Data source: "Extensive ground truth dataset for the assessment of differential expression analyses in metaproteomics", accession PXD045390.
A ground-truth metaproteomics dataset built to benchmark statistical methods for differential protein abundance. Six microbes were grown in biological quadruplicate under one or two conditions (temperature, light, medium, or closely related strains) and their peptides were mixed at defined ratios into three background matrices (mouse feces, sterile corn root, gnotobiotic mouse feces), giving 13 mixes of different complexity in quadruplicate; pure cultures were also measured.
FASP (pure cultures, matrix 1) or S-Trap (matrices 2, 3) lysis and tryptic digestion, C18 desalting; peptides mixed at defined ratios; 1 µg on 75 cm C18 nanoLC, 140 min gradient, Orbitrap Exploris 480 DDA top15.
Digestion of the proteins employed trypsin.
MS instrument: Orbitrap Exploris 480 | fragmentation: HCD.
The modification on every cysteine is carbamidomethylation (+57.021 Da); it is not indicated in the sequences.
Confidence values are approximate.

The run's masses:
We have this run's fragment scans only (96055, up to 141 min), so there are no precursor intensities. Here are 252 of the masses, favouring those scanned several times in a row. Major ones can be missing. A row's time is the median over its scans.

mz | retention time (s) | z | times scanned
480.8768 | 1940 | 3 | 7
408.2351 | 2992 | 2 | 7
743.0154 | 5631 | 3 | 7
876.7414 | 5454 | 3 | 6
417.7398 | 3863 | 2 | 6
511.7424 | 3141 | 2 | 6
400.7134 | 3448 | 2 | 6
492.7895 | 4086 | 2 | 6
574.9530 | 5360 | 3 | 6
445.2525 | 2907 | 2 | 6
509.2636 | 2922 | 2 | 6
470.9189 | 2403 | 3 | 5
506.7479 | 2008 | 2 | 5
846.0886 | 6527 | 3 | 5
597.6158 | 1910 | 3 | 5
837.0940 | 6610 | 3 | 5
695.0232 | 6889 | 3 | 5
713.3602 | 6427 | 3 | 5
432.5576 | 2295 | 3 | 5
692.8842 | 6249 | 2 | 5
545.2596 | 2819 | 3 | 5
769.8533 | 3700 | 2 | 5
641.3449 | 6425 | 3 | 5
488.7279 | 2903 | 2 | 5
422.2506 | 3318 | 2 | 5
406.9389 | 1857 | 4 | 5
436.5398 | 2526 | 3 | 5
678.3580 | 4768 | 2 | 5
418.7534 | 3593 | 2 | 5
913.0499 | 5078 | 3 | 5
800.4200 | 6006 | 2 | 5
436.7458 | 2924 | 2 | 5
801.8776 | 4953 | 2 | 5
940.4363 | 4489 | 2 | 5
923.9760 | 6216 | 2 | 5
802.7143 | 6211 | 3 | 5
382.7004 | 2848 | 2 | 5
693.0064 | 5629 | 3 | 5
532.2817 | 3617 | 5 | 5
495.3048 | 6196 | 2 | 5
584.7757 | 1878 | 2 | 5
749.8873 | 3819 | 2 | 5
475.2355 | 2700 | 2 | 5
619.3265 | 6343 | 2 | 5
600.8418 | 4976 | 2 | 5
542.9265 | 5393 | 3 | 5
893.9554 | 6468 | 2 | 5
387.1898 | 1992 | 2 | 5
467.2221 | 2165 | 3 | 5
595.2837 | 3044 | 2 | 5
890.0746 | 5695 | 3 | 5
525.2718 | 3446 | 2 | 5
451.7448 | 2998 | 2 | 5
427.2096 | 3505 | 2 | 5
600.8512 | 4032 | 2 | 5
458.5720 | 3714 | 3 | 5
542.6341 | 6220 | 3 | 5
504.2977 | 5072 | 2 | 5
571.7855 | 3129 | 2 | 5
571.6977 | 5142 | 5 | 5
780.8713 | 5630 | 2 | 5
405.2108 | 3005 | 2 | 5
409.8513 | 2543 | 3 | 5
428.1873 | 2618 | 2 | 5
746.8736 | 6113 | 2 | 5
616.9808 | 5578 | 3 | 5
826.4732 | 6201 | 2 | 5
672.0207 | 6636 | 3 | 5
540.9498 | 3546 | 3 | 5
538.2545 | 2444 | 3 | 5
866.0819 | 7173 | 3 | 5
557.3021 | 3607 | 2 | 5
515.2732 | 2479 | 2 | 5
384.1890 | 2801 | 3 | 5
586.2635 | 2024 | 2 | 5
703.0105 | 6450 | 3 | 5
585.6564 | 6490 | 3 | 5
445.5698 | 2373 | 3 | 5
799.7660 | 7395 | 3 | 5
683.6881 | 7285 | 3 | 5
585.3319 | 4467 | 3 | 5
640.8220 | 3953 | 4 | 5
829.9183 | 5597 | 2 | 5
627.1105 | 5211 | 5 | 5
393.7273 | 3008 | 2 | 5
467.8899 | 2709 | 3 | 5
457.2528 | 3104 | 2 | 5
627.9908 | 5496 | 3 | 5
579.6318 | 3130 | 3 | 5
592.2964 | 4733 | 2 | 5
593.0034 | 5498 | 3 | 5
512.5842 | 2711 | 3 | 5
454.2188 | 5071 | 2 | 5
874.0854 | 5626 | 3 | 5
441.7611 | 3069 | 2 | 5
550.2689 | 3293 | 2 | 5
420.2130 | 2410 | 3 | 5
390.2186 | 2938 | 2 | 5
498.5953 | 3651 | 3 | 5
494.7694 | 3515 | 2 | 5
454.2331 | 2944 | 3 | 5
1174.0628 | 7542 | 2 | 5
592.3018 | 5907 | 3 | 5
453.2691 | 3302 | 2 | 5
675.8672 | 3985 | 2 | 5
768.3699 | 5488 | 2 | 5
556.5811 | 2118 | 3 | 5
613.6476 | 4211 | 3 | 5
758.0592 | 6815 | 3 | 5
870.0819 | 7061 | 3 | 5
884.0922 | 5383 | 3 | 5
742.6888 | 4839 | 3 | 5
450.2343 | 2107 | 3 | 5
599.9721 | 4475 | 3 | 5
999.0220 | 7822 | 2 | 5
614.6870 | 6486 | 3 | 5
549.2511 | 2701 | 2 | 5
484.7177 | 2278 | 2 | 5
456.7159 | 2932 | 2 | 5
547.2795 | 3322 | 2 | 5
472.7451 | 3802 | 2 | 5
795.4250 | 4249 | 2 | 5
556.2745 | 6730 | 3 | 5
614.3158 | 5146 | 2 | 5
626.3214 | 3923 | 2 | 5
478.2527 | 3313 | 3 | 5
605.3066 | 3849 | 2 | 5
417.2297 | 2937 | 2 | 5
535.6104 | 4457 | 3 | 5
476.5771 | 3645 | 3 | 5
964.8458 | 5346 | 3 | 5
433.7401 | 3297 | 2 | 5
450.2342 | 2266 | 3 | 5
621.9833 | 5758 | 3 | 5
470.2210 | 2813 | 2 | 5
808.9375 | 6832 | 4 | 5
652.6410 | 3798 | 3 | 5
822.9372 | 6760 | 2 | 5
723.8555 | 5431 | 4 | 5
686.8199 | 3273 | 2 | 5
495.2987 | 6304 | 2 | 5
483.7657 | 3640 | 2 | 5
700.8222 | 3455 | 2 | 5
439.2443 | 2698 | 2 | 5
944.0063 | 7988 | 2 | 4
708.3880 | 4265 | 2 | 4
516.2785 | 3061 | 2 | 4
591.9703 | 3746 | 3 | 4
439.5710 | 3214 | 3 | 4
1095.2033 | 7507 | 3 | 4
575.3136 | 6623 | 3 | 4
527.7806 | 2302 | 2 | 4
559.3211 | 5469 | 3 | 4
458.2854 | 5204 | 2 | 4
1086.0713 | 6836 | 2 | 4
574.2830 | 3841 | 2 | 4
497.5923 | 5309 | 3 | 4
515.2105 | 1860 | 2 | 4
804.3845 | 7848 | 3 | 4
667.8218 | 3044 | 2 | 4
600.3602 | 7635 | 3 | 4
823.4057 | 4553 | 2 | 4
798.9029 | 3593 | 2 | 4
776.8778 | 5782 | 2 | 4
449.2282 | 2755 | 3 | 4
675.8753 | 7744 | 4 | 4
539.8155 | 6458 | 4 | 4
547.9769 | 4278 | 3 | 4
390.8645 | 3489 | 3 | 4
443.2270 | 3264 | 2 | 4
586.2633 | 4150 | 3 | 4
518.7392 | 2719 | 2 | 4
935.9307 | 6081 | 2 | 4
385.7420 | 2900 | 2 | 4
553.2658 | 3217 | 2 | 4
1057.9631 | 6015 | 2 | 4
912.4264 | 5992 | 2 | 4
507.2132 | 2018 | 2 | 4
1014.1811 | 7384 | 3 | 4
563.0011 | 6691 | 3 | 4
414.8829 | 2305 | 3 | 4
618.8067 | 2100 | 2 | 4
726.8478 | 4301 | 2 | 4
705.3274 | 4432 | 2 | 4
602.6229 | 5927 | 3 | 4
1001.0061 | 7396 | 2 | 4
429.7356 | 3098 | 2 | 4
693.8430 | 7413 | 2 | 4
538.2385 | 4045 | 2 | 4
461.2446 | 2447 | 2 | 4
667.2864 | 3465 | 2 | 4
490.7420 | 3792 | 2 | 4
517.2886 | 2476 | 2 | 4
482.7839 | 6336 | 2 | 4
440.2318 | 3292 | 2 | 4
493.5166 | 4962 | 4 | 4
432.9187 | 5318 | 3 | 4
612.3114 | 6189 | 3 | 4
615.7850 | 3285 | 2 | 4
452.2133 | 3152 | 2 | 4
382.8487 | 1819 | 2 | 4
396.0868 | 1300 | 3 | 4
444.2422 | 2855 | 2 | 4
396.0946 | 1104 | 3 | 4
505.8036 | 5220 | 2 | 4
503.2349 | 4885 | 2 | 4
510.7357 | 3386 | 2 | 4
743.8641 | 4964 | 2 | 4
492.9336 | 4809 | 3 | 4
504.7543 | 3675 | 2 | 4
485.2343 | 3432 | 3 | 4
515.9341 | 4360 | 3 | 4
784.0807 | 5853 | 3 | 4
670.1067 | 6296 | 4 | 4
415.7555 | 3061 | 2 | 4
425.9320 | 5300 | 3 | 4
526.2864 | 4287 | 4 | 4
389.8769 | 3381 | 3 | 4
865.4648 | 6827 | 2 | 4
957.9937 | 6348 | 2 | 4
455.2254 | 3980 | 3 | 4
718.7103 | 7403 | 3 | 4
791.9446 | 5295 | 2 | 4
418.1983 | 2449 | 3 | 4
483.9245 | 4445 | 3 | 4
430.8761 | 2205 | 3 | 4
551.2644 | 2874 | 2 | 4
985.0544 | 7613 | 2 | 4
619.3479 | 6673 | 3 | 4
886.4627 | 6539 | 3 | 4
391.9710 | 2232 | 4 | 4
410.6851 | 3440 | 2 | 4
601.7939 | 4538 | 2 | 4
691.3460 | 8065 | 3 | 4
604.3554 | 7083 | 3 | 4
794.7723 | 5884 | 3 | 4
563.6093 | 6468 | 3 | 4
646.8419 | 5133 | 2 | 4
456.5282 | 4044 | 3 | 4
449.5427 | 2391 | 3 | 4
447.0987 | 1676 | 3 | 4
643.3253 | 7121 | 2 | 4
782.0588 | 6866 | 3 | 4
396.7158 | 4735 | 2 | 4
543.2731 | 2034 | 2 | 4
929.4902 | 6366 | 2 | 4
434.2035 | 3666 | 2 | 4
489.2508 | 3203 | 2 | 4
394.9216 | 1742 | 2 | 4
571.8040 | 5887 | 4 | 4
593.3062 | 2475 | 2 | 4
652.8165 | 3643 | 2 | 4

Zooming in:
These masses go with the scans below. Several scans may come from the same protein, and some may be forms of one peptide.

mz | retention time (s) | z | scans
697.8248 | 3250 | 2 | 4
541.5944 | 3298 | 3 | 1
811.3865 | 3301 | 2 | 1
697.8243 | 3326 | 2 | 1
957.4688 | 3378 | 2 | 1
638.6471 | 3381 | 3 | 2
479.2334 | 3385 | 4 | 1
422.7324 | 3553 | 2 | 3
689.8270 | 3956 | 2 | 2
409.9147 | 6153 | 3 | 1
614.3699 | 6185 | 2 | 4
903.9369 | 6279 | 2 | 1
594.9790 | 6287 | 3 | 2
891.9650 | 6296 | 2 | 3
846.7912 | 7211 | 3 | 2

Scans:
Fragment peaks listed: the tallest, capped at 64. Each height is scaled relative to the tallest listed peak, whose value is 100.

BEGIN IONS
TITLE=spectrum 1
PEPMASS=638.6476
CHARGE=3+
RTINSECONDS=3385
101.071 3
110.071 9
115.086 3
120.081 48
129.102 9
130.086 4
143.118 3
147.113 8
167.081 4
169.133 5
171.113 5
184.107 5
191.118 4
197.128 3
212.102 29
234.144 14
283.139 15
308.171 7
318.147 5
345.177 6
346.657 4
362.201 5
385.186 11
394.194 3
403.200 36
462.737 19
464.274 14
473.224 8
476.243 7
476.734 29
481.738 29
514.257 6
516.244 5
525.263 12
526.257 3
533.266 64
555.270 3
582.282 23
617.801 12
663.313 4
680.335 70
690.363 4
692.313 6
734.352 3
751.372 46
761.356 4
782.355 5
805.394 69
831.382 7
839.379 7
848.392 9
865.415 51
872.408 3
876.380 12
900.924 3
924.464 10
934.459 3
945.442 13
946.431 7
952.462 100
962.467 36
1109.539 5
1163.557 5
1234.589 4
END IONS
Candidates:
1. LGHRPEDFPNAFGNQSK (prob. 99%)
From: Putative aminotransferase (Q7WYQ9, Rhizobium johnstonii)
Fragment matches: 147.113 [y1] | 234.144 [y2] | 362.201 [y3] | 476.243 [y4] | 533.266 [y5] | 680.335 [y6] | 751.372 [y7] | 865.415 [y8] | 962.467 [y9] | 481.738 [y9^2] | 1109.539 [y10] | 555.270 [y10^2] | 872.408 [y15^2] | 900.924 [y16^2] | 171.113 [b2] | 308.171 [b3] | 464.274 [b4] | 690.363 [b6] | 805.394 [b7] | 403.200 [b7^2] | 952.462 [b8] | 476.734 [b8^2] | 525.263 [b9^2] | 1163.557 [b10] | 582.282 [b10^2] | 1234.589 [b11] | 617.801 [b11^2] | 129.102 [y1-H2O] | 130.086 [y1-NH3] | 345.177 [y3-NH3] | 516.244 [y5-NH3] | 663.313 [y6-NH3] | 734.352 [y7-NH3] | 848.392 [y8-NH3] | 945.442 [y9-NH3] | 473.224 [y9-NH3^2] | 394.194 [b7-H2O^2] | 934.459 [b8-H2O] | 143.118 [a2] | 924.464 [a8] | 184.107 [int(PN-CO)] | 212.102 [int(PN)] | 283.139 [int(PNA)] | 101.071 [immonium Q] | 110.071 [immonium H] | 120.081 [immonium F]

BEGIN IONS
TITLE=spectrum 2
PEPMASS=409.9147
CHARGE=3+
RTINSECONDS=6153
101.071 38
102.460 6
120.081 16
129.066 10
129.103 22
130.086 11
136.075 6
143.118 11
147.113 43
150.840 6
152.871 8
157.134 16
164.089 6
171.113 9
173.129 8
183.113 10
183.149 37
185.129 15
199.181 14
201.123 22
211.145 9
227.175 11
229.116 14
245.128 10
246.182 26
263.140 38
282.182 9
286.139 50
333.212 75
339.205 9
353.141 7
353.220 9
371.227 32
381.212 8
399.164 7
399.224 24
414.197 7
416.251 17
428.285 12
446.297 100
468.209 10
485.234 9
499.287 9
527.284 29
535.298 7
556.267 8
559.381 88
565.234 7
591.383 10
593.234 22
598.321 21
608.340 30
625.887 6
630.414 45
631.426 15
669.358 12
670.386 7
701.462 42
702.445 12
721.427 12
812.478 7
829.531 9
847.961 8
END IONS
Candidates:
1. LDGLQAAILSVK (prob. 99%)
From: Putative aminotransferase (Q7WYQ9, Rhizobium johnstonii)
Fragment matches: 147.113 [y1] | 246.182 [y2] | 333.212 [y3] | 446.297 [y4] | 559.381 [y5] | 630.414 [y6] | 701.462 [y7] | 229.116 [b2] | 286.139 [b3] | 399.224 [b4] | 527.284 [b5] | 598.321 [b6] | 669.358 [b7] | 129.103 [y1-H2O] | 130.086 [y1-NH3] | 428.285 [y4-H2O] | 812.478 [y8-NH3] | 381.212 [b4-H2O] | 201.123 [a2] | 371.227 [a4] | 499.287 [a5] | 143.118 [int(GL-CO)] | 157.134 [int(AI-CO)] | 171.113 [int(GL)] | 185.129 [int(AI)] | 199.181 [int(IL-CO)] | 227.175 [int(IL)] | 414.197 [int(DGLQ)] | 101.071 [immonium Q]

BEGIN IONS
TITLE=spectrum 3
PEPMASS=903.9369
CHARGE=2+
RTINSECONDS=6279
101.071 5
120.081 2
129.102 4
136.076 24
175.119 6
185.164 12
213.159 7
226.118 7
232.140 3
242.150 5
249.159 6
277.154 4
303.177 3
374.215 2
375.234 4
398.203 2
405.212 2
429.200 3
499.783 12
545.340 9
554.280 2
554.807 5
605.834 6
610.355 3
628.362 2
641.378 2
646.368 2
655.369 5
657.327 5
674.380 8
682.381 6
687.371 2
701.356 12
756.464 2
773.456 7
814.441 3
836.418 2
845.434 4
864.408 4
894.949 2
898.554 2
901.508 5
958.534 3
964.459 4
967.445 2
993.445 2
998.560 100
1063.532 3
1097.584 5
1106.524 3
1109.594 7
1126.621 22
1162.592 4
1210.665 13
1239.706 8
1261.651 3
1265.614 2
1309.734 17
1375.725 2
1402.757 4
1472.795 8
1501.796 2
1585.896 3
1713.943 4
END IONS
Candidates:
1. ALEDIGQLELPETAAGR, carrying an aluminium ion in place of three protons (+23.958 Da) at an undetermined site (prob. 40%)
From: Putative aminotransferase (Q7WYQ9, Rhizobium johnstonii), if the peptide is right
Fragment matches: 175.119 [y1] | 232.140 [y2] | 303.177 [y3] | 374.215 [y4] | 701.356 [y7] | 814.441 [y8] | 967.445 [y9] | 1265.614 [y12] | 429.200 [b4] | 993.445 [b9] | 1106.524 [b10] | 101.071 [immonium Q]

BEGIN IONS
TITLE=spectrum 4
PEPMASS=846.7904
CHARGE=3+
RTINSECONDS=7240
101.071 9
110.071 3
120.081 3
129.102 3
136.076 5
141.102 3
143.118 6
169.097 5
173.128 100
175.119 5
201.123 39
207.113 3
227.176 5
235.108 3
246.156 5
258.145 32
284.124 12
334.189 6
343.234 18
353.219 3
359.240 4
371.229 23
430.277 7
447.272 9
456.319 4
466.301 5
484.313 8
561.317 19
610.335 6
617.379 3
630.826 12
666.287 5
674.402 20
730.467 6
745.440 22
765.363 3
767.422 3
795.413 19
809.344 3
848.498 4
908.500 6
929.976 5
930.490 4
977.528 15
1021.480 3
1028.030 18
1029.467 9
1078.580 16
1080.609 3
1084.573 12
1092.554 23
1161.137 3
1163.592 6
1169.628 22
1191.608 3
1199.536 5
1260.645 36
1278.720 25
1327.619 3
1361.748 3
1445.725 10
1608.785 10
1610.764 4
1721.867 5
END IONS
Candidates:
1. TVGIIPVHLYGQPADMTAIMAIAR (prob. 99%)
From: Putative aminotransferase (Q7WYQ9, Rhizobium johnstonii)
Fragment matches: 175.119 [y1] | 246.156 [y2] | 359.240 [y3] | 430.277 [y4] | 561.317 [y5] | 674.402 [y6] | 745.440 [y7] | 977.528 [y9] | 1092.554 [y10] | 1163.592 [y11] | 1260.645 [y12] | 630.826 [y12^2] | 1445.725 [y14] | 1608.785 [y15] | 1721.867 [y16] | 929.976 [y17^2] | 1028.030 [y19^2] | 1084.573 [y20^2] | 1169.628 [y22^2] | 201.123 [b2] | 258.145 [b3] | 371.229 [b4] | 484.313 [b5] | 1278.720 [b12] | 353.219 [b4-H2O] | 466.301 [b5-H2O] | 173.128 [a2] | 343.234 [a4] | 456.319 [a5] | 141.102 [int(PA-CO)] | 169.097 [int(PA)] | 227.176 [int(II)] | 284.124 [int(PAD)] | 334.189 [int(PVH)] | 447.272 [int(IPVH)] | 610.335 [int(PVHLY)] | 101.071 [immonium Q] | 110.071 [immonium H] | 136.076 [immonium Y]

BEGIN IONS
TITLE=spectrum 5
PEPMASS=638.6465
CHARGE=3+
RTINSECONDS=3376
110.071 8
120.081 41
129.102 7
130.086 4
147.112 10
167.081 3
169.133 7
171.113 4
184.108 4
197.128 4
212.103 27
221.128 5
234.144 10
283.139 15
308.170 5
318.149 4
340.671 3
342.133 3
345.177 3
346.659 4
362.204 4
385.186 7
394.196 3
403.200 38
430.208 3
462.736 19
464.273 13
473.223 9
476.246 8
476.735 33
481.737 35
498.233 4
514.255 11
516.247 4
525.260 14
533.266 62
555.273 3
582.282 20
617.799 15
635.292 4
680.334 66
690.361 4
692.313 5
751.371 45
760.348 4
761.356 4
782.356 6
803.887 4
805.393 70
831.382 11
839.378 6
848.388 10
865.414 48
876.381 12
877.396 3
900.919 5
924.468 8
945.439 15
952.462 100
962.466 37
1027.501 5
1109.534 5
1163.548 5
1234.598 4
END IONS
The same precursor as scan 1 and at about the same time. Recurring here: that scan's y6, y7, y8, y9, y9^2, y10, y10^2 and y16^2.
Candidates:
1. LGHRPEDFPNAFGNQSK (prob. 99%)
From: Putative aminotransferase (Q7WYQ9, Rhizobium johnstonii)
Fragment matches: 147.112 [y1] | 234.144 [y2] | 362.204 [y3] | 476.246 [y4] | 533.266 [y5] | 680.334 [y6] | 340.671 [y6^2] | 751.371 [y7] | 865.414 [y8] | 962.466 [y9] | 481.737 [y9^2] | 1109.534 [y10] | 555.273 [y10^2] | 803.887 [y14^2] | 900.919 [y16^2] | 171.113 [b2] | 308.170 [b3] | 464.273 [b4] | 690.361 [b6] | 805.393 [b7] | 403.200 [b7^2] | 952.462 [b8] | 476.735 [b8^2] | 525.260 [b9^2] | 1163.548 [b10] | 582.282 [b10^2] | 1234.598 [b11] | 617.799 [b11^2] | 129.102 [y1-H2O] | 130.086 [y1-NH3] | 345.177 [y3-NH3] | 848.388 [y8-NH3] | 945.439 [y9-NH3] | 473.223 [y9-NH3^2] | 394.196 [b7-H2O^2] | 924.468 [a8] | 184.108 [int(PN-CO)] | 212.103 [int(PN)] | 283.139 [int(PNA)] | 430.208 [int(FPNA)] | 498.233 [int(RPED)] | 110.071 [immonium H] | 120.081 [immonium F]

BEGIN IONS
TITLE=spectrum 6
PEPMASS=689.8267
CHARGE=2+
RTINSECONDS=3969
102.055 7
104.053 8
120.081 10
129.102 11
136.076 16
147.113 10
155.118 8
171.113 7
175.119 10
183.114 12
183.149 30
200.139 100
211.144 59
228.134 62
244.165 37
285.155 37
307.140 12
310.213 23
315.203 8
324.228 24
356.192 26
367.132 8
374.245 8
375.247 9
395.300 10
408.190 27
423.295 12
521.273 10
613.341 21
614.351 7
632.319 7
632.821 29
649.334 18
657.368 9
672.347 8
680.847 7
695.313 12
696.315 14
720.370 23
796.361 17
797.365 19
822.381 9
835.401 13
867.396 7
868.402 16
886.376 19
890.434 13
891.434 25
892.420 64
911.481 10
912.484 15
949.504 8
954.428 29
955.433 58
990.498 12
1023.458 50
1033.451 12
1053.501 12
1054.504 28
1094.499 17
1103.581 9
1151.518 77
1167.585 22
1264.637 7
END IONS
Candidates:
1. NLGAMGDAGAITCK (prob. 99%)
From: Putative aminotransferase (Q7WYQ9, Rhizobium johnstonii)
Fragment matches: 147.113 [y1] | 307.140 [y2] | 408.190 [y3] | 521.273 [y4] | 649.334 [y6] | 720.370 [y7] | 835.401 [y8] | 892.420 [y9] | 1023.458 [y10] | 1094.499 [y11] | 1151.518 [y12] | 228.134 [b2] | 285.155 [b3] | 356.192 [b4] | 129.102 [y1-H2O] | 954.428 [b11-NH3] | 1054.504 [b12-H2O] | 200.139 [a2] | 171.113 [int(LG)] | 104.053 [immonium M]
Another precursor seems to contribute: IPLVSATGSTAM[+15.9949]GR, charge 2, m/z 688.87; its peaks: 175.119 [y1] | 211.144 [b2] | 324.228 [b3] | 423.295 [b4] | 695.313 [y7] | 796.361 [y8] | 867.396 [y9] | 1053.501 [y11]

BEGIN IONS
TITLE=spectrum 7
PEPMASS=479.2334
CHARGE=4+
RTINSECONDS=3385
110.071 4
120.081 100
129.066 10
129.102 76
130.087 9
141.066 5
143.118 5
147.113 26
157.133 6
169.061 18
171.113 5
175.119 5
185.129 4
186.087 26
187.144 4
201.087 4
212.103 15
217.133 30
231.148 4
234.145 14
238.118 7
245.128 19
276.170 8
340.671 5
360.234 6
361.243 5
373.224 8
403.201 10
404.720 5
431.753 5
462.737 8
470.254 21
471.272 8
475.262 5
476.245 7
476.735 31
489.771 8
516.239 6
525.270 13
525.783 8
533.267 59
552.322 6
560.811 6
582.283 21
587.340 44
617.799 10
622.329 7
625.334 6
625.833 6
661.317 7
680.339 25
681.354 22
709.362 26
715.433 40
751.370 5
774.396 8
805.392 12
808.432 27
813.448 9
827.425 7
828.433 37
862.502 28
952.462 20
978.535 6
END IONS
The same neutral mass as scan 5, in a different charge state and at about the same time. The peaks in common include scan 5's b11^2, y1, y2, y4, y5, y6, y6^2 and y7.
Candidates:
1. LGHRPEDFPNAFGNQSK (prob. 90%)
From: Putative aminotransferase (Q7WYQ9, Rhizobium johnstonii)
Fragment matches: 147.113 [y1] | 234.145 [y2] | 476.245 [y4] | 533.267 [y5] | 680.339 [y6] | 340.671 [y6^2] | 751.370 [y7] | 171.113 [b2] | 805.392 [b7] | 403.201 [b7^2] | 952.462 [b8] | 476.735 [b8^2] | 582.283 [b10^2] | 617.799 [b11^2] | 129.102 [y1-H2O] | 130.087 [y1-NH3] | 516.239 [y5-NH3] | 143.118 [a2] | 110.071 [immonium H] | 120.081 [immonium F]
Another precursor seems to contribute: GQEAAGIVSFDGKR, charge 3, m/z 478.91; its peaks: 175.119 [y1] | 186.087 [b2] | 360.234 [y3] | 475.262 [y4] | 622.329 [y5] | 709.362 [y6] | 808.432 [y7] | 978.535 [y9]

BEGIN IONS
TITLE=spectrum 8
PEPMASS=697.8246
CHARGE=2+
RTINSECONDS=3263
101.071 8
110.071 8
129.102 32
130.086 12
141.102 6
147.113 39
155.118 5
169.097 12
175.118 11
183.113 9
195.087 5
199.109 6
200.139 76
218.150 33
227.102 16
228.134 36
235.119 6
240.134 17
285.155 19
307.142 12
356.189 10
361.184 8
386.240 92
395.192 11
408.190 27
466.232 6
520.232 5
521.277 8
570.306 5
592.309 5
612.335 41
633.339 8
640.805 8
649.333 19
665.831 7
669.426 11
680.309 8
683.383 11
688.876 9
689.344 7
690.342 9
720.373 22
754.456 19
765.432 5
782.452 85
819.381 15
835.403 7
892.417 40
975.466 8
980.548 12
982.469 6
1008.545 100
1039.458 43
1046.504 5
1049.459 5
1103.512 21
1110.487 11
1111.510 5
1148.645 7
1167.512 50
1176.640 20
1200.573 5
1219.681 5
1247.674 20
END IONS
Against scan 6, this peptide measures about 16.00 Da heavier. The peaks in common include that scan's y1, y2, y3, y4, y6, y7, y8 and y9. Moved by the same mass: that scan's y10 to 1039.458, y11 to 1110.487, y12 to 1167.512.
Candidates:
1. NLGAM[+15.9949]GDAGAITCK (prob. 99%)
From: Putative aminotransferase (Q7WYQ9, Rhizobium johnstonii)
Fragment matches: 147.113 [y1] | 307.142 [y2] | 408.190 [y3] | 521.277 [y4] | 592.309 [y5] | 649.333 [y6] | 720.373 [y7] | 835.403 [y8] | 892.417 [y9] | 1039.458 [y10] | 520.232 [y10^2] | 1110.487 [y11] | 1167.512 [y12] | 640.805 [y13^2] | 228.134 [b2] | 285.155 [b3] | 356.189 [b4] | 129.102 [y1-H2O] | 130.086 [y1-NH3] | 1103.512 [y12-CH4SO] | 200.139 [a2]
Another precursor seems to contribute: RLNGELVPEPAAK, charge 2, m/z 697.39; its peaks: 218.150 [y2] | 386.240 [y4] | 612.335 [y6] | 683.383 [b6] | 782.452 [b7] | 1008.545 [b9] | 1176.640 [b11] | 1247.674 [b12]

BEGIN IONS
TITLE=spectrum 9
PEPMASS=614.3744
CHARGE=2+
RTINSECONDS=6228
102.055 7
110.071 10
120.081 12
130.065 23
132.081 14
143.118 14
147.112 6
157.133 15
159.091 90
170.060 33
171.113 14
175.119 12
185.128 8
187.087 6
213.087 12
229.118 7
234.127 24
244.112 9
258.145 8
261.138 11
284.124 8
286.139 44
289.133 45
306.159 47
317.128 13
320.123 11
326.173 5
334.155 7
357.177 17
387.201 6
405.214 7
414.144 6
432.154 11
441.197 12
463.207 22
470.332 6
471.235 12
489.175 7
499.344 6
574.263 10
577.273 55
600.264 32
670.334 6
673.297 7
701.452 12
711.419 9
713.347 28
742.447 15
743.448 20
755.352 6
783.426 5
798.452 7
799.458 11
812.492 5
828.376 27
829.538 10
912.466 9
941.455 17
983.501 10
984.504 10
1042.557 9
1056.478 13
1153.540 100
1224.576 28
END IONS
Same neutral mass as scan 2, at another charge. The peaks in common include scan 2's b2, b3, y1 and y7.
Candidates:
1. LDGLQAAILSVK (prob. 90%)
From: Putative aminotransferase (Q7WYQ9, Rhizobium johnstonii)
Fragment matches: 147.112 [y1] | 701.452 [y7] | 229.118 [b2] | 286.139 [b3] | 812.492 [y8-NH3] | 258.145 [a3]
Another precursor seems to contribute: WFDGIAPDLDLHCQR, charge 3, m/z 614.96; its peaks: 175.119 [y1] | 334.155 [b2] | 463.207 [y3] | 600.264 [y4] | 713.347 [y5] | 828.376 [y6] | 1153.540 [y9] | 1224.576 [y10]

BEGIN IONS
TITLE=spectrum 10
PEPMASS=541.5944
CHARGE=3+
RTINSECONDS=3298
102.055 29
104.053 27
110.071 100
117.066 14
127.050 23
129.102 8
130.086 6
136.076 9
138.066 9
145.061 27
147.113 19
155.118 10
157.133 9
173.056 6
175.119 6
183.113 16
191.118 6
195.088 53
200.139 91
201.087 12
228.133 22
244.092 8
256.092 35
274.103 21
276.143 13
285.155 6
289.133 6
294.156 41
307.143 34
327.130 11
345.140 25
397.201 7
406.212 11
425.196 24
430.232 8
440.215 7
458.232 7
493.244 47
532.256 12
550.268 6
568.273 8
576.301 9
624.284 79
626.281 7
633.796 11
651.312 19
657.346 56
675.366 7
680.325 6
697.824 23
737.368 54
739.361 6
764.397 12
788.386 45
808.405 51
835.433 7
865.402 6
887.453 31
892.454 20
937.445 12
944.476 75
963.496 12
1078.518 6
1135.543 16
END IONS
Candidates:
1. NLGAMGDAGAITCKDK via the M+1 peak (prob. 99%)
From: Putative aminotransferase (Q7WYQ9, Rhizobium johnstonii)
Fragment matches: 147.113 [y1] | 550.268 [y4] | 651.312 [y5] | 764.397 [y6] | 835.433 [y7] | 892.454 [y8] | 963.496 [y9] | 1078.518 [y10] | 1135.543 [y11] | 568.273 [y11^2] | 633.796 [y12^2] | 697.824 [y14^2] | 228.133 [b2] | 285.155 [b3] | 129.102 [y1-H2O] | 130.086 [y1-NH3] | 532.256 [y4-H2O] | 200.139 [a2] | 244.092 [int(GDA)] | 104.053 [immonium M]

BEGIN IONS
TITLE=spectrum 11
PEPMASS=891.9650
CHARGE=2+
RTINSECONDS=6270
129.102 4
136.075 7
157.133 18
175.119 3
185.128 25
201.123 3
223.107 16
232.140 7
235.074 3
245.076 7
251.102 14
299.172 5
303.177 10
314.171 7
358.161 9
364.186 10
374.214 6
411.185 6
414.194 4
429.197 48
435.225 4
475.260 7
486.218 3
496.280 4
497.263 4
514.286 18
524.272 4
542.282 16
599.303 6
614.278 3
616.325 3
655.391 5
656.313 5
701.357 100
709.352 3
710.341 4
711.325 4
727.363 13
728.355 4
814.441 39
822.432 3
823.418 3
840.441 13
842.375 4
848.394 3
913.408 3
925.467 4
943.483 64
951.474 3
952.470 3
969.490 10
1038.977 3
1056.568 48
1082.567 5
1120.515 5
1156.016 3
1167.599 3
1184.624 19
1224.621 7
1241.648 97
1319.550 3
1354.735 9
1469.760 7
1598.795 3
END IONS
Candidates:
1. ALEDIGQLELPETAAGR (prob. 99%)
From: Putative aminotransferase (Q7WYQ9, Rhizobium johnstonii)
Fragment matches: 175.119 [y1] | 232.140 [y2] | 303.177 [y3] | 374.214 [y4] | 475.260 [y5] | 701.357 [y7] | 814.441 [y8] | 943.483 [y9] | 1056.568 [y10] | 1184.624 [y11] | 1241.648 [y12] | 1354.735 [y13] | 1469.760 [y14] | 1598.795 [y15] | 185.128 [b2] | 314.171 [b3] | 429.197 [b4] | 542.282 [b5] | 599.303 [b6] | 727.363 [b7] | 840.441 [b8] | 969.490 [b9] | 1082.567 [b10] | 925.467 [y9-H2O] | 1167.599 [y11-NH3] | 1224.621 [y12-NH3] | 411.185 [b4-H2O] | 524.272 [b5-H2O] | 709.352 [b7-H2O] | 710.341 [b7-NH3] | 822.432 [b8-H2O] | 823.418 [b8-NH3] | 951.474 [b9-H2O] | 952.470 [b9-NH3] | 157.133 [a2] | 514.286 [a5] | 245.076 [int(ED)] | 299.172 [int(IGQ)] | 358.161 [int(LED)]
Another precursor seems to contribute: SYLAYGSVLSDAKDYQAMATNYDK, charge 3, m/z 892.08; its peaks: 251.102 [b2] | 364.186 [b3] | 435.225 [b4] | 842.375 [y7] | 913.408 [y8] | 1319.550 [y11]

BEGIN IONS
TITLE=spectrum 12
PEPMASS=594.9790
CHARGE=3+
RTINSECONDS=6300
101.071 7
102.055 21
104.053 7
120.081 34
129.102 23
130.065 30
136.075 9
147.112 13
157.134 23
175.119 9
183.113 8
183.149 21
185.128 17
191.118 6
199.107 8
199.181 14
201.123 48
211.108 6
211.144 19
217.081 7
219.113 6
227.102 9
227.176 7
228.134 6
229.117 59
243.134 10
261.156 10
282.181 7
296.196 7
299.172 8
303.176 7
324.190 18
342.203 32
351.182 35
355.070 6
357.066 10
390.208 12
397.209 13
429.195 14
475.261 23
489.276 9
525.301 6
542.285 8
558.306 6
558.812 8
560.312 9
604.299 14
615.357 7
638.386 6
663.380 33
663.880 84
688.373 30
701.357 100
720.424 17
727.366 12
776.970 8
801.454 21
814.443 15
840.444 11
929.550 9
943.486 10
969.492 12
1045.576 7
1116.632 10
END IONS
Same neutral mass as scan 11, in a different charge state and at about the same time. The peaks in common include that scan's b8, b9, y1, y3, y5, y7, y8 and y9.
Candidates:
1. ALEDIGQLELPETAAGR (prob. 99%)
From: Putative aminotransferase (Q7WYQ9, Rhizobium johnstonii)
Fragment matches: 175.119 [y1] | 303.176 [y3] | 475.261 [y5] | 604.299 [y6] | 701.357 [y7] | 351.182 [y7^2] | 814.443 [y8] | 943.486 [y9] | 185.128 [b2] | 429.195 [b4] | 542.285 [b5] | 727.366 [b7] | 840.444 [b8] | 969.492 [b9] | 157.134 [a2] | 299.172 [int(IGQ)] | 101.071 [immonium Q] | 102.055 [immonium E]
Another precursor seems to contribute: EVILPLADKLGAAVGASR, charge 3, m/z 594.02; its peaks: 229.117 [b2] | 342.203 [b3] | 390.208 [y4] | 489.276 [y5] | 560.312 [y6] | 688.373 [y8] | 801.454 [y9] | 929.550 [y10]

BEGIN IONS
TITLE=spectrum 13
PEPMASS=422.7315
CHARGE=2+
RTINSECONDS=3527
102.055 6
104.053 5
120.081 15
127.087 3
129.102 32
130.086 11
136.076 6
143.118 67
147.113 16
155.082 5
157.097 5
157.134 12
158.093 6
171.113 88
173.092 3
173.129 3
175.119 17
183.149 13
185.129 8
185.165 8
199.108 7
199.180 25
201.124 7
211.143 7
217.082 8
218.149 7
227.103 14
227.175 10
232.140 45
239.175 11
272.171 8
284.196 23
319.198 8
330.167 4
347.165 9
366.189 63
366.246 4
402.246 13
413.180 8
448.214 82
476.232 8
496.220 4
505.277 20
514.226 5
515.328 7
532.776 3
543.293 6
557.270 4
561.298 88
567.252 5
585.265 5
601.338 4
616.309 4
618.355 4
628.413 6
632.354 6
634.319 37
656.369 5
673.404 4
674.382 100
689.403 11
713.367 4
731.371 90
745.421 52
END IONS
Candidates:
1. LPEWTAK (prob. 95%)
From: Putative aminotransferase (Q7WYQ9, Rhizobium johnstonii)
Fragment matches: 147.113 [y1] | 218.149 [y2] | 319.198 [y3] | 505.277 [y4] | 634.319 [y5] | 731.371 [y6] | 366.189 [y6^2] | 211.143 [b2] | 129.102 [y1-H2O] | 130.086 [y1-NH3] | 201.124 [y2-NH3] | 616.309 [y5-H2O] | 713.367 [y6-H2O] | 183.149 [a2] | 413.180 [int(PEW)] | 514.226 [int(PEWT)] | 585.265 [int(PEWTA)] | 102.055 [immonium E]

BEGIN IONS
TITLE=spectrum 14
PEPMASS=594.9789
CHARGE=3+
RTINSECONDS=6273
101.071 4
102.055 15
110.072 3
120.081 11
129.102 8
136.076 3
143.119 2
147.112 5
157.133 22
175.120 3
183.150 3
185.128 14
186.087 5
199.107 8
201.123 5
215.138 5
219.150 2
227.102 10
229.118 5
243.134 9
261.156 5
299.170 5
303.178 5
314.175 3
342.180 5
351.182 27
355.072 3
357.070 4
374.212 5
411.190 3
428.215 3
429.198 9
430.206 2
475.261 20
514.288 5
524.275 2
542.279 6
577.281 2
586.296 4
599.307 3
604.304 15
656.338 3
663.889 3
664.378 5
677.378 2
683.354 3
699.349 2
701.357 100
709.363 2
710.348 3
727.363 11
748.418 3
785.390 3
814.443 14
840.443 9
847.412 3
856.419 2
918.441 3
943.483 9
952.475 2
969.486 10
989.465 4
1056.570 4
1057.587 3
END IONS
The same precursor as scan 12 and at about the same time. Recurring here: scan 12's y1, y3, y5, y6, y7, y7^2, y8 and y9.
Candidates:
1. ALEDIGQLELPETAAGR (prob. 99%)
From: Putative aminotransferase (Q7WYQ9, Rhizobium johnstonii)
Fragment matches: 175.120 [y1] | 303.178 [y3] | 374.212 [y4] | 475.261 [y5] | 604.304 [y6] | 701.357 [y7] | 351.182 [y7^2] | 814.443 [y8] | 943.483 [y9] | 1056.570 [y10] | 185.128 [b2] | 314.175 [b3] | 429.198 [b4] | 542.279 [b5] | 599.307 [b6] | 727.363 [b7] | 840.443 [b8] | 969.486 [b9] | 586.296 [y6-H2O] | 683.354 [y7-H2O] | 342.180 [y7-H2O^2] | 411.190 [b4-H2O] | 524.275 [b5-H2O] | 952.475 [b9-NH3] | 157.133 [a2] | 514.288 [a5] | 186.087 [int(GQ)] | 199.107 [int(PE-CO)] | 201.123 [int(DI-CO)] | 215.138 [int(LE-CO)] | 227.102 [int(PE)] | 229.118 [int(DI)] | 243.134 [int(LE)] | 299.170 [int(IGQ)] | 428.215 [int(GQLE)] | 101.071 [immonium Q] | 102.055 [immonium E]

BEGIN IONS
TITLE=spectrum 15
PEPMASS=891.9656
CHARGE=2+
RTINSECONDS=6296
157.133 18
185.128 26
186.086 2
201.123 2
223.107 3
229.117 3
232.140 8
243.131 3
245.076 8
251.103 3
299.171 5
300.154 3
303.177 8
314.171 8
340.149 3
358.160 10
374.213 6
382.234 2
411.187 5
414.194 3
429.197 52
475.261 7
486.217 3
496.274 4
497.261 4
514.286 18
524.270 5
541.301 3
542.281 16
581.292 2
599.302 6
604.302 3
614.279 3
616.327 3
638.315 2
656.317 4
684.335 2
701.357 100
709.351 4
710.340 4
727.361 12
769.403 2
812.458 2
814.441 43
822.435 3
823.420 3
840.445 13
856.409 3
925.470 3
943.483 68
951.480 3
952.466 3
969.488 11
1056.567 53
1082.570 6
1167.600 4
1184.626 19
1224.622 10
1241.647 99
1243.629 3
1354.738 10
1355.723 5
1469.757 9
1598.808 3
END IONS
Same precursor as scan 11 and at about the same time. Shared peaks include that scan's y8, y9, y10, y11, y12, y13, y14 and y15.
Candidates:
1. ALEDIGQLELPETAAGR (prob. 99%)
From: Putative aminotransferase (Q7WYQ9, Rhizobium johnstonii)
Fragment matches: 232.140 [y2] | 303.177 [y3] | 374.213 [y4] | 475.261 [y5] | 604.302 [y6] | 701.357 [y7] | 814.441 [y8] | 943.483 [y9] | 1056.567 [y10] | 1184.626 [y11] | 1241.647 [y12] | 1354.738 [y13] | 1469.757 [y14] | 1598.808 [y15] | 185.128 [b2] | 314.171 [b3] | 429.197 [b4] | 542.281 [b5] | 599.302 [b6] | 727.361 [b7] | 840.445 [b8] | 969.488 [b9] | 1082.570 [b10] | 684.335 [y7-NH3] | 925.470 [y9-H2O] | 1167.600 [y11-NH3] | 1224.622 [y12-NH3] | 411.187 [b4-H2O] | 524.270 [b5-H2O] | 581.292 [b6-H2O] | 709.351 [b7-H2O] | 710.340 [b7-NH3] | 822.435 [b8-H2O] | 823.420 [b8-NH3] | 951.480 [b9-H2O] | 952.466 [b9-NH3] | 157.133 [a2] | 514.286 [a5] | 186.086 [int(GQ)] | 201.123 [int(DI-CO)] | 229.117 [int(DI)] | 243.131 [int(LE)] | 245.076 [int(ED)] | 299.171 [int(IGQ)] | 340.149 [int(LED-H2O)] | 358.160 [int(LED)] | 414.194 [int(DIGQ)]

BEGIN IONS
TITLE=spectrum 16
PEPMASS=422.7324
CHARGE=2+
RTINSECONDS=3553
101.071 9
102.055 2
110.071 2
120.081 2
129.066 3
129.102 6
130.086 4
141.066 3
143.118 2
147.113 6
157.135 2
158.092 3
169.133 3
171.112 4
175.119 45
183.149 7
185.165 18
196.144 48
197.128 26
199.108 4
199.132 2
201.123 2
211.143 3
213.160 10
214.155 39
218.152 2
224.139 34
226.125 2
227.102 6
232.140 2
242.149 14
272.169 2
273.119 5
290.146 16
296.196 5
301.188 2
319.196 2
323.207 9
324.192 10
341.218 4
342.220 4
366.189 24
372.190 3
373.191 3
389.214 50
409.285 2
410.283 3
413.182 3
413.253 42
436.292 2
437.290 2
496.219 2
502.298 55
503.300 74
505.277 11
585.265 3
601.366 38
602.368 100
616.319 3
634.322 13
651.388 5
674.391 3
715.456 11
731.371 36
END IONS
Same precursor as scan 13 and at about the same time. Shared peaks include scan 13's b2, y1, y2, y3, y4, y5, y6 and y6^2.
Candidates:
1. LPEWTAK (prob. 90%)
From: Putative aminotransferase (Q7WYQ9, Rhizobium johnstonii)
Fragment matches: 147.113 [y1] | 218.152 [y2] | 319.196 [y3] | 505.277 [y4] | 634.322 [y5] | 731.371 [y6] | 366.189 [y6^2] | 211.143 [b2] | 129.102 [y1-H2O] | 130.086 [y1-NH3] | 201.123 [y2-NH3] | 301.188 [y3-H2O] | 183.149 [a2] | 102.055 [immonium E]

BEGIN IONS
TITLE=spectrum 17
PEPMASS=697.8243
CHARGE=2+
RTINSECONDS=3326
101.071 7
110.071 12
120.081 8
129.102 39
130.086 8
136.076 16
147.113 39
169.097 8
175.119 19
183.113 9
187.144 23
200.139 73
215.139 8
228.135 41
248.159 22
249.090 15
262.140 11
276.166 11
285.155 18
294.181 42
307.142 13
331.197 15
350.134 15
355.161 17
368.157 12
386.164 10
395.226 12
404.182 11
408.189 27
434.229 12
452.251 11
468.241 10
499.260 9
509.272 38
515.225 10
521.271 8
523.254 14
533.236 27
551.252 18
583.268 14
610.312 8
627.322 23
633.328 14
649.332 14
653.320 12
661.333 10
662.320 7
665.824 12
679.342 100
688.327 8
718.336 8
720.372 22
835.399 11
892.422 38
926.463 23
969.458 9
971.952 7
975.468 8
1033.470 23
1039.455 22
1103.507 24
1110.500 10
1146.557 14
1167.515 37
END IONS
Same precursor as scan 8. The peaks in common include scan 8's y4, y6, y7, y8, y9, y10, y11 and y12.
Candidates:
1. NLGAM[+15.9949]GDAGAITCK (prob. 99%)
From: Putative aminotransferase (Q7WYQ9, Rhizobium johnstonii)
Fragment matches: 147.113 [y1] | 307.142 [y2] | 408.189 [y3] | 521.271 [y4] | 649.332 [y6] | 720.372 [y7] | 835.399 [y8] | 892.422 [y9] | 1039.455 [y10] | 1110.500 [y11] | 1167.515 [y12] | 228.135 [b2] | 285.155 [b3] | 129.102 [y1-H2O] | 130.086 [y1-NH3] | 969.458 [b11-H2O] | 200.139 [a2] | 665.824 [precursor-CH4SO^2]

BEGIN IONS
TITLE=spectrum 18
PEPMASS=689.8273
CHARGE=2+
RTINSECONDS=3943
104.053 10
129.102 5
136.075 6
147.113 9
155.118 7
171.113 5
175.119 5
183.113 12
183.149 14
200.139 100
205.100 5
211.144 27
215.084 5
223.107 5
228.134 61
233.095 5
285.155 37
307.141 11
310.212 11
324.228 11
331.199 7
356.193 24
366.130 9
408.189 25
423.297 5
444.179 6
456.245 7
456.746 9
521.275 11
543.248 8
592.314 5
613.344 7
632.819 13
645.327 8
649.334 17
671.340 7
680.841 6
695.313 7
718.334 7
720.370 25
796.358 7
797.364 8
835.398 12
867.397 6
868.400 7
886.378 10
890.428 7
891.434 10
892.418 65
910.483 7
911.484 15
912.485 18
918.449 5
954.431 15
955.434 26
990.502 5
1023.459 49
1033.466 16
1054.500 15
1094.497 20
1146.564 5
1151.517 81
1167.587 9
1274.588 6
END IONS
Same precursor as scan 6 and at about the same time. The peaks in common include that scan's y4, y6, y7, y8, y9, y10, y11 and y12.
Candidates:
1. NLGAMGDAGAITCK (prob. 99%)
From: Putative aminotransferase (Q7WYQ9, Rhizobium johnstonii)
Fragment matches: 147.113 [y1] | 307.141 [y2] | 408.189 [y3] | 521.275 [y4] | 592.314 [y5] | 649.334 [y6] | 720.370 [y7] | 835.398 [y8] | 892.418 [y9] | 1023.459 [y10] | 1094.497 [y11] | 1151.517 [y12] | 228.134 [b2] | 285.155 [b3] | 356.193 [b4] | 129.102 [y1-H2O] | 954.431 [b11-NH3] | 1054.500 [b12-H2O] | 200.139 [a2] | 171.113 [int(LG)] | 104.053 [immonium M]
Another precursor seems to contribute: IPLVSATGSTAM[+15.9949]GR, charge 2, m/z 688.87; its peaks: 175.119 [y1] | 211.144 [b2] | 324.228 [b3] | 423.297 [b4] | 695.313 [y7] | 796.358 [y8] | 867.397 [y9]

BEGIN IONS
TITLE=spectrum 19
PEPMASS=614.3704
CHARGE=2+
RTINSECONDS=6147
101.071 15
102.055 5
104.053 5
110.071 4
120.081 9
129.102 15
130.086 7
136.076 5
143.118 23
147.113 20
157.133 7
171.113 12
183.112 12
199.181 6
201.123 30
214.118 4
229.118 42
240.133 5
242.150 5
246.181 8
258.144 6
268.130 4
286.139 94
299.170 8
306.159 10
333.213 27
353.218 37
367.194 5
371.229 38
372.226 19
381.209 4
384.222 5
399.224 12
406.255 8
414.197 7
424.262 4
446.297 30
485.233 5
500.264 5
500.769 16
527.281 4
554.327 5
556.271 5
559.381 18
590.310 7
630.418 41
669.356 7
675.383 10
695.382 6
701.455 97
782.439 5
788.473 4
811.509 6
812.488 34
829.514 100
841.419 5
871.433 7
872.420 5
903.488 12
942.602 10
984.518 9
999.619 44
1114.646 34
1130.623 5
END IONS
Same neutral mass as scan 2, at another charge and at about the same time. The peaks in common include scan 2's b7, y1, y2, y3, y4, y5, y6 and y7.
Candidates:
1. LDGLQAAILSVK (prob. 99%)
From: Putative aminotransferase (Q7WYQ9, Rhizobium johnstonii)
Fragment matches: 147.113 [y1] | 246.181 [y2] | 333.213 [y3] | 446.297 [y4] | 559.381 [y5] | 630.418 [y6] | 701.455 [y7] | 829.514 [y8] | 942.602 [y9] | 999.619 [y10] | 1114.646 [y11] | 229.118 [b2] | 286.139 [b3] | 399.224 [b4] | 527.281 [b5] | 669.356 [b7] | 782.439 [b8] | 129.102 [y1-H2O] | 130.086 [y1-NH3] | 811.509 [y8-H2O] | 812.488 [y8-NH3] | 406.255 [y8-H2O^2] | 268.130 [b3-H2O] | 381.209 [b4-H2O] | 201.123 [a2] | 258.144 [a3] | 371.229 [a4] | 143.118 [int(GL-CO)] | 171.113 [int(GL)] | 242.150 [int(LQ)] | 299.170 [int(GLQ)] | 384.222 [int(LQAA)] | 414.197 [int(DGLQ)] | 101.071 [immonium Q]
Another precursor seems to contribute: VGGLDLGFVPGAK, charge 2, m/z 615.35; its peaks: 214.118 [b3] | 372.226 [y4] | 675.383 [y7] | 903.488 [y9] | 1130.623 [y12]

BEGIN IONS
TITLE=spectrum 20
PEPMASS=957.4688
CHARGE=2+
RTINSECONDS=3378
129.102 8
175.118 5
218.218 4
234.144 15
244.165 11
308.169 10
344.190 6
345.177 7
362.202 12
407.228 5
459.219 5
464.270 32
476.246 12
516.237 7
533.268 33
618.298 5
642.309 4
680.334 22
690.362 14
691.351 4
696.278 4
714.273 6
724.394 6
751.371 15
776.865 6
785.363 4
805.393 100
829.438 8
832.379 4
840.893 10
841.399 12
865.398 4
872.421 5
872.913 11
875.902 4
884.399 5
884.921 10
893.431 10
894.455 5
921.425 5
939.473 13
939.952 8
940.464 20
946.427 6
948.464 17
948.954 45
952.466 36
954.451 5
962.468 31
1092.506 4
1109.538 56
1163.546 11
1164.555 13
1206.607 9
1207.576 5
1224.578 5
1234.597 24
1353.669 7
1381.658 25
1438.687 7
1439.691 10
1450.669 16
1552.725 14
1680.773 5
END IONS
Same neutral mass as scan 1, at another charge and at about the same time. The peaks in common include that scan's y3, y4, y5, y6, y7, y9, y10 and y15^2.
Candidates:
1. LGHRPEDFPNAFGNQSK (prob. 99%)
From: Putative aminotransferase (Q7WYQ9, Rhizobium johnstonii)
Fragment matches: 234.144 [y2] | 362.202 [y3] | 476.246 [y4] | 533.268 [y5] | 680.334 [y6] | 751.371 [y7] | 962.468 [y9] | 1109.538 [y10] | 1224.578 [y11] | 1450.669 [y13] | 872.421 [y15^2] | 308.169 [b3] | 464.270 [b4] | 690.362 [b6] | 805.393 [b7] | 952.466 [b8] | 1163.546 [b10] | 1234.597 [b11] | 1381.658 [b12] | 1438.687 [b13] | 1552.725 [b14] | 776.865 [b14^2] | 1680.773 [b15] | 840.893 [b15^2] | 884.399 [b16^2] | 129.102 [y1-H2O] | 344.190 [y3-H2O] | 345.177 [y3-NH3] | 459.219 [y4-NH3] | 516.237 [y5-NH3] | 1092.506 [y10-NH3] | 832.379 [b15-NH3^2] | 875.902 [b16-NH3^2] | 1353.669 [a12] | 948.464 [precursor-H2O^2] | 948.954 [precursor-NH3^2] | 841.399 [b15^2 13C] | 1164.555 [b10 13C] | 1439.691 [b13 13C]

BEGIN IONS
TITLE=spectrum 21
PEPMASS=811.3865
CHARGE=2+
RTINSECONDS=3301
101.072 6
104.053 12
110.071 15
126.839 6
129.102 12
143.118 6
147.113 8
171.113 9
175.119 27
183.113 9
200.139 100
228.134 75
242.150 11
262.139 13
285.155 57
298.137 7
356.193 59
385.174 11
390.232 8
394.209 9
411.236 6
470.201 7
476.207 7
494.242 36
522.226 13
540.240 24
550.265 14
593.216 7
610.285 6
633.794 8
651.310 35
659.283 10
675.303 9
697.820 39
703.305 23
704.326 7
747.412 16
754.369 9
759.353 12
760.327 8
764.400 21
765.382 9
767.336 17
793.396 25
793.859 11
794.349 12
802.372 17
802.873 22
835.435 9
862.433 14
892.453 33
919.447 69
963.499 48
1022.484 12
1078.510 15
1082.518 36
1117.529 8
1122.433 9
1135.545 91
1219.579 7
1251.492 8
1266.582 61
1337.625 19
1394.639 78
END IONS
Relative to scan 18, the neutral mass is about 243.12 Da heavier. The peaks in common include scan 18's b2, b3, b4 and y1. Moved by the same mass: that scan's y2 to 550.265 (y4 here), y3 to 651.310 (y5 here), y4 to 764.400 (y6 here), y5 to 835.435 (y7 here), y6 to 892.453 (y8 here).
Candidates:
1. NLGAMGDAGAITCKDK (prob. 99%)
From: Putative aminotransferase (Q7WYQ9, Rhizobium johnstonii)
Fragment matches: 147.113 [y1] | 262.139 [y2] | 390.232 [y3] | 550.265 [y4] | 651.310 [y5] | 764.400 [y6] | 835.435 [y7] | 892.453 [y8] | 963.499 [y9] | 1078.510 [y10] | 1135.545 [y11] | 1266.582 [y12] | 633.794 [y12^2] | 1337.625 [y13] | 1394.639 [y14] | 697.820 [y14^2] | 754.369 [y15^2] | 228.134 [b2] | 285.155 [b3] | 356.193 [b4] | 659.283 [b7] | 129.102 [y1-H2O] | 1117.529 [y11-H2O] | 470.201 [b5-NH3] | 200.139 [a2] | 802.372 [precursor-H2O^2] | 802.873 [precursor-NH3^2] | 143.118 [int(LG-CO)] | 171.113 [int(LG)] | 242.150 [int(LGA)] | 104.053 [immonium M]

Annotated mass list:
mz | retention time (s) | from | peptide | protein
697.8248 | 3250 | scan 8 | NLGAM[+15.9949]GDAGAITCK | Putative aminotransferase (Q7WYQ9)
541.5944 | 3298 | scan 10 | NLGAMGDAGAITCKDK via the M+1 peak | Putative aminotransferase (Q7WYQ9)
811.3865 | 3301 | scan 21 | NLGAMGDAGAITCKDK | Putative aminotransferase (Q7WYQ9)
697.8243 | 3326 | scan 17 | NLGAM[+15.9949]GDAGAITCK | Putative aminotransferase (Q7WYQ9)
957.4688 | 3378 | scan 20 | LGHRPEDFPNAFGNQSK | Putative aminotransferase (Q7WYQ9)
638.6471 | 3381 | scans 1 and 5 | LGHRPEDFPNAFGNQSK | Putative aminotransferase (Q7WYQ9)
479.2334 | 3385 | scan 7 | LGHRPEDFPNAFGNQSK | Putative aminotransferase (Q7WYQ9)
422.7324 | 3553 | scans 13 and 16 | LPEWTAK | Putative aminotransferase (Q7WYQ9)
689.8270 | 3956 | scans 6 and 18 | NLGAMGDAGAITCK | Putative aminotransferase (Q7WYQ9)
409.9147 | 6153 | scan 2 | LDGLQAAILSVK | Putative aminotransferase (Q7WYQ9)
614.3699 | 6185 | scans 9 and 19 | LDGLQAAILSVK | Putative aminotransferase (Q7WYQ9)
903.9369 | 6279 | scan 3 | ALEDIGQLELPETAAGR with an aluminium ion in place of three protons (+23.958 Da); the site is not settled (only a guess) | Putative aminotransferase (Q7WYQ9), if the peptide is right
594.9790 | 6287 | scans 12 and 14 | ALEDIGQLELPETAAGR | Putative aminotransferase (Q7WYQ9)
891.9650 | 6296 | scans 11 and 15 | ALEDIGQLELPETAAGR | Putative aminotransferase (Q7WYQ9)
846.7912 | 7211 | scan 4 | TVGIIPVHLYGQPADMTAIMAIAR | Putative aminotransferase (Q7WYQ9)

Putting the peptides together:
- Scans 1, 2, 4, 5, 6, 7, 8, 9, 10, 11, 12, 13, 14, 15, 16, 17, 18, 19, 20 and 21: 7 peptides of Putative aminotransferase (Q7WYQ9, Rhizobium johnstonii). These scans cover residues 125-148, 187-202, 231-242, 246-252, 263-279 and 324-340 of its 367 residues. Scan 3 may belong here too.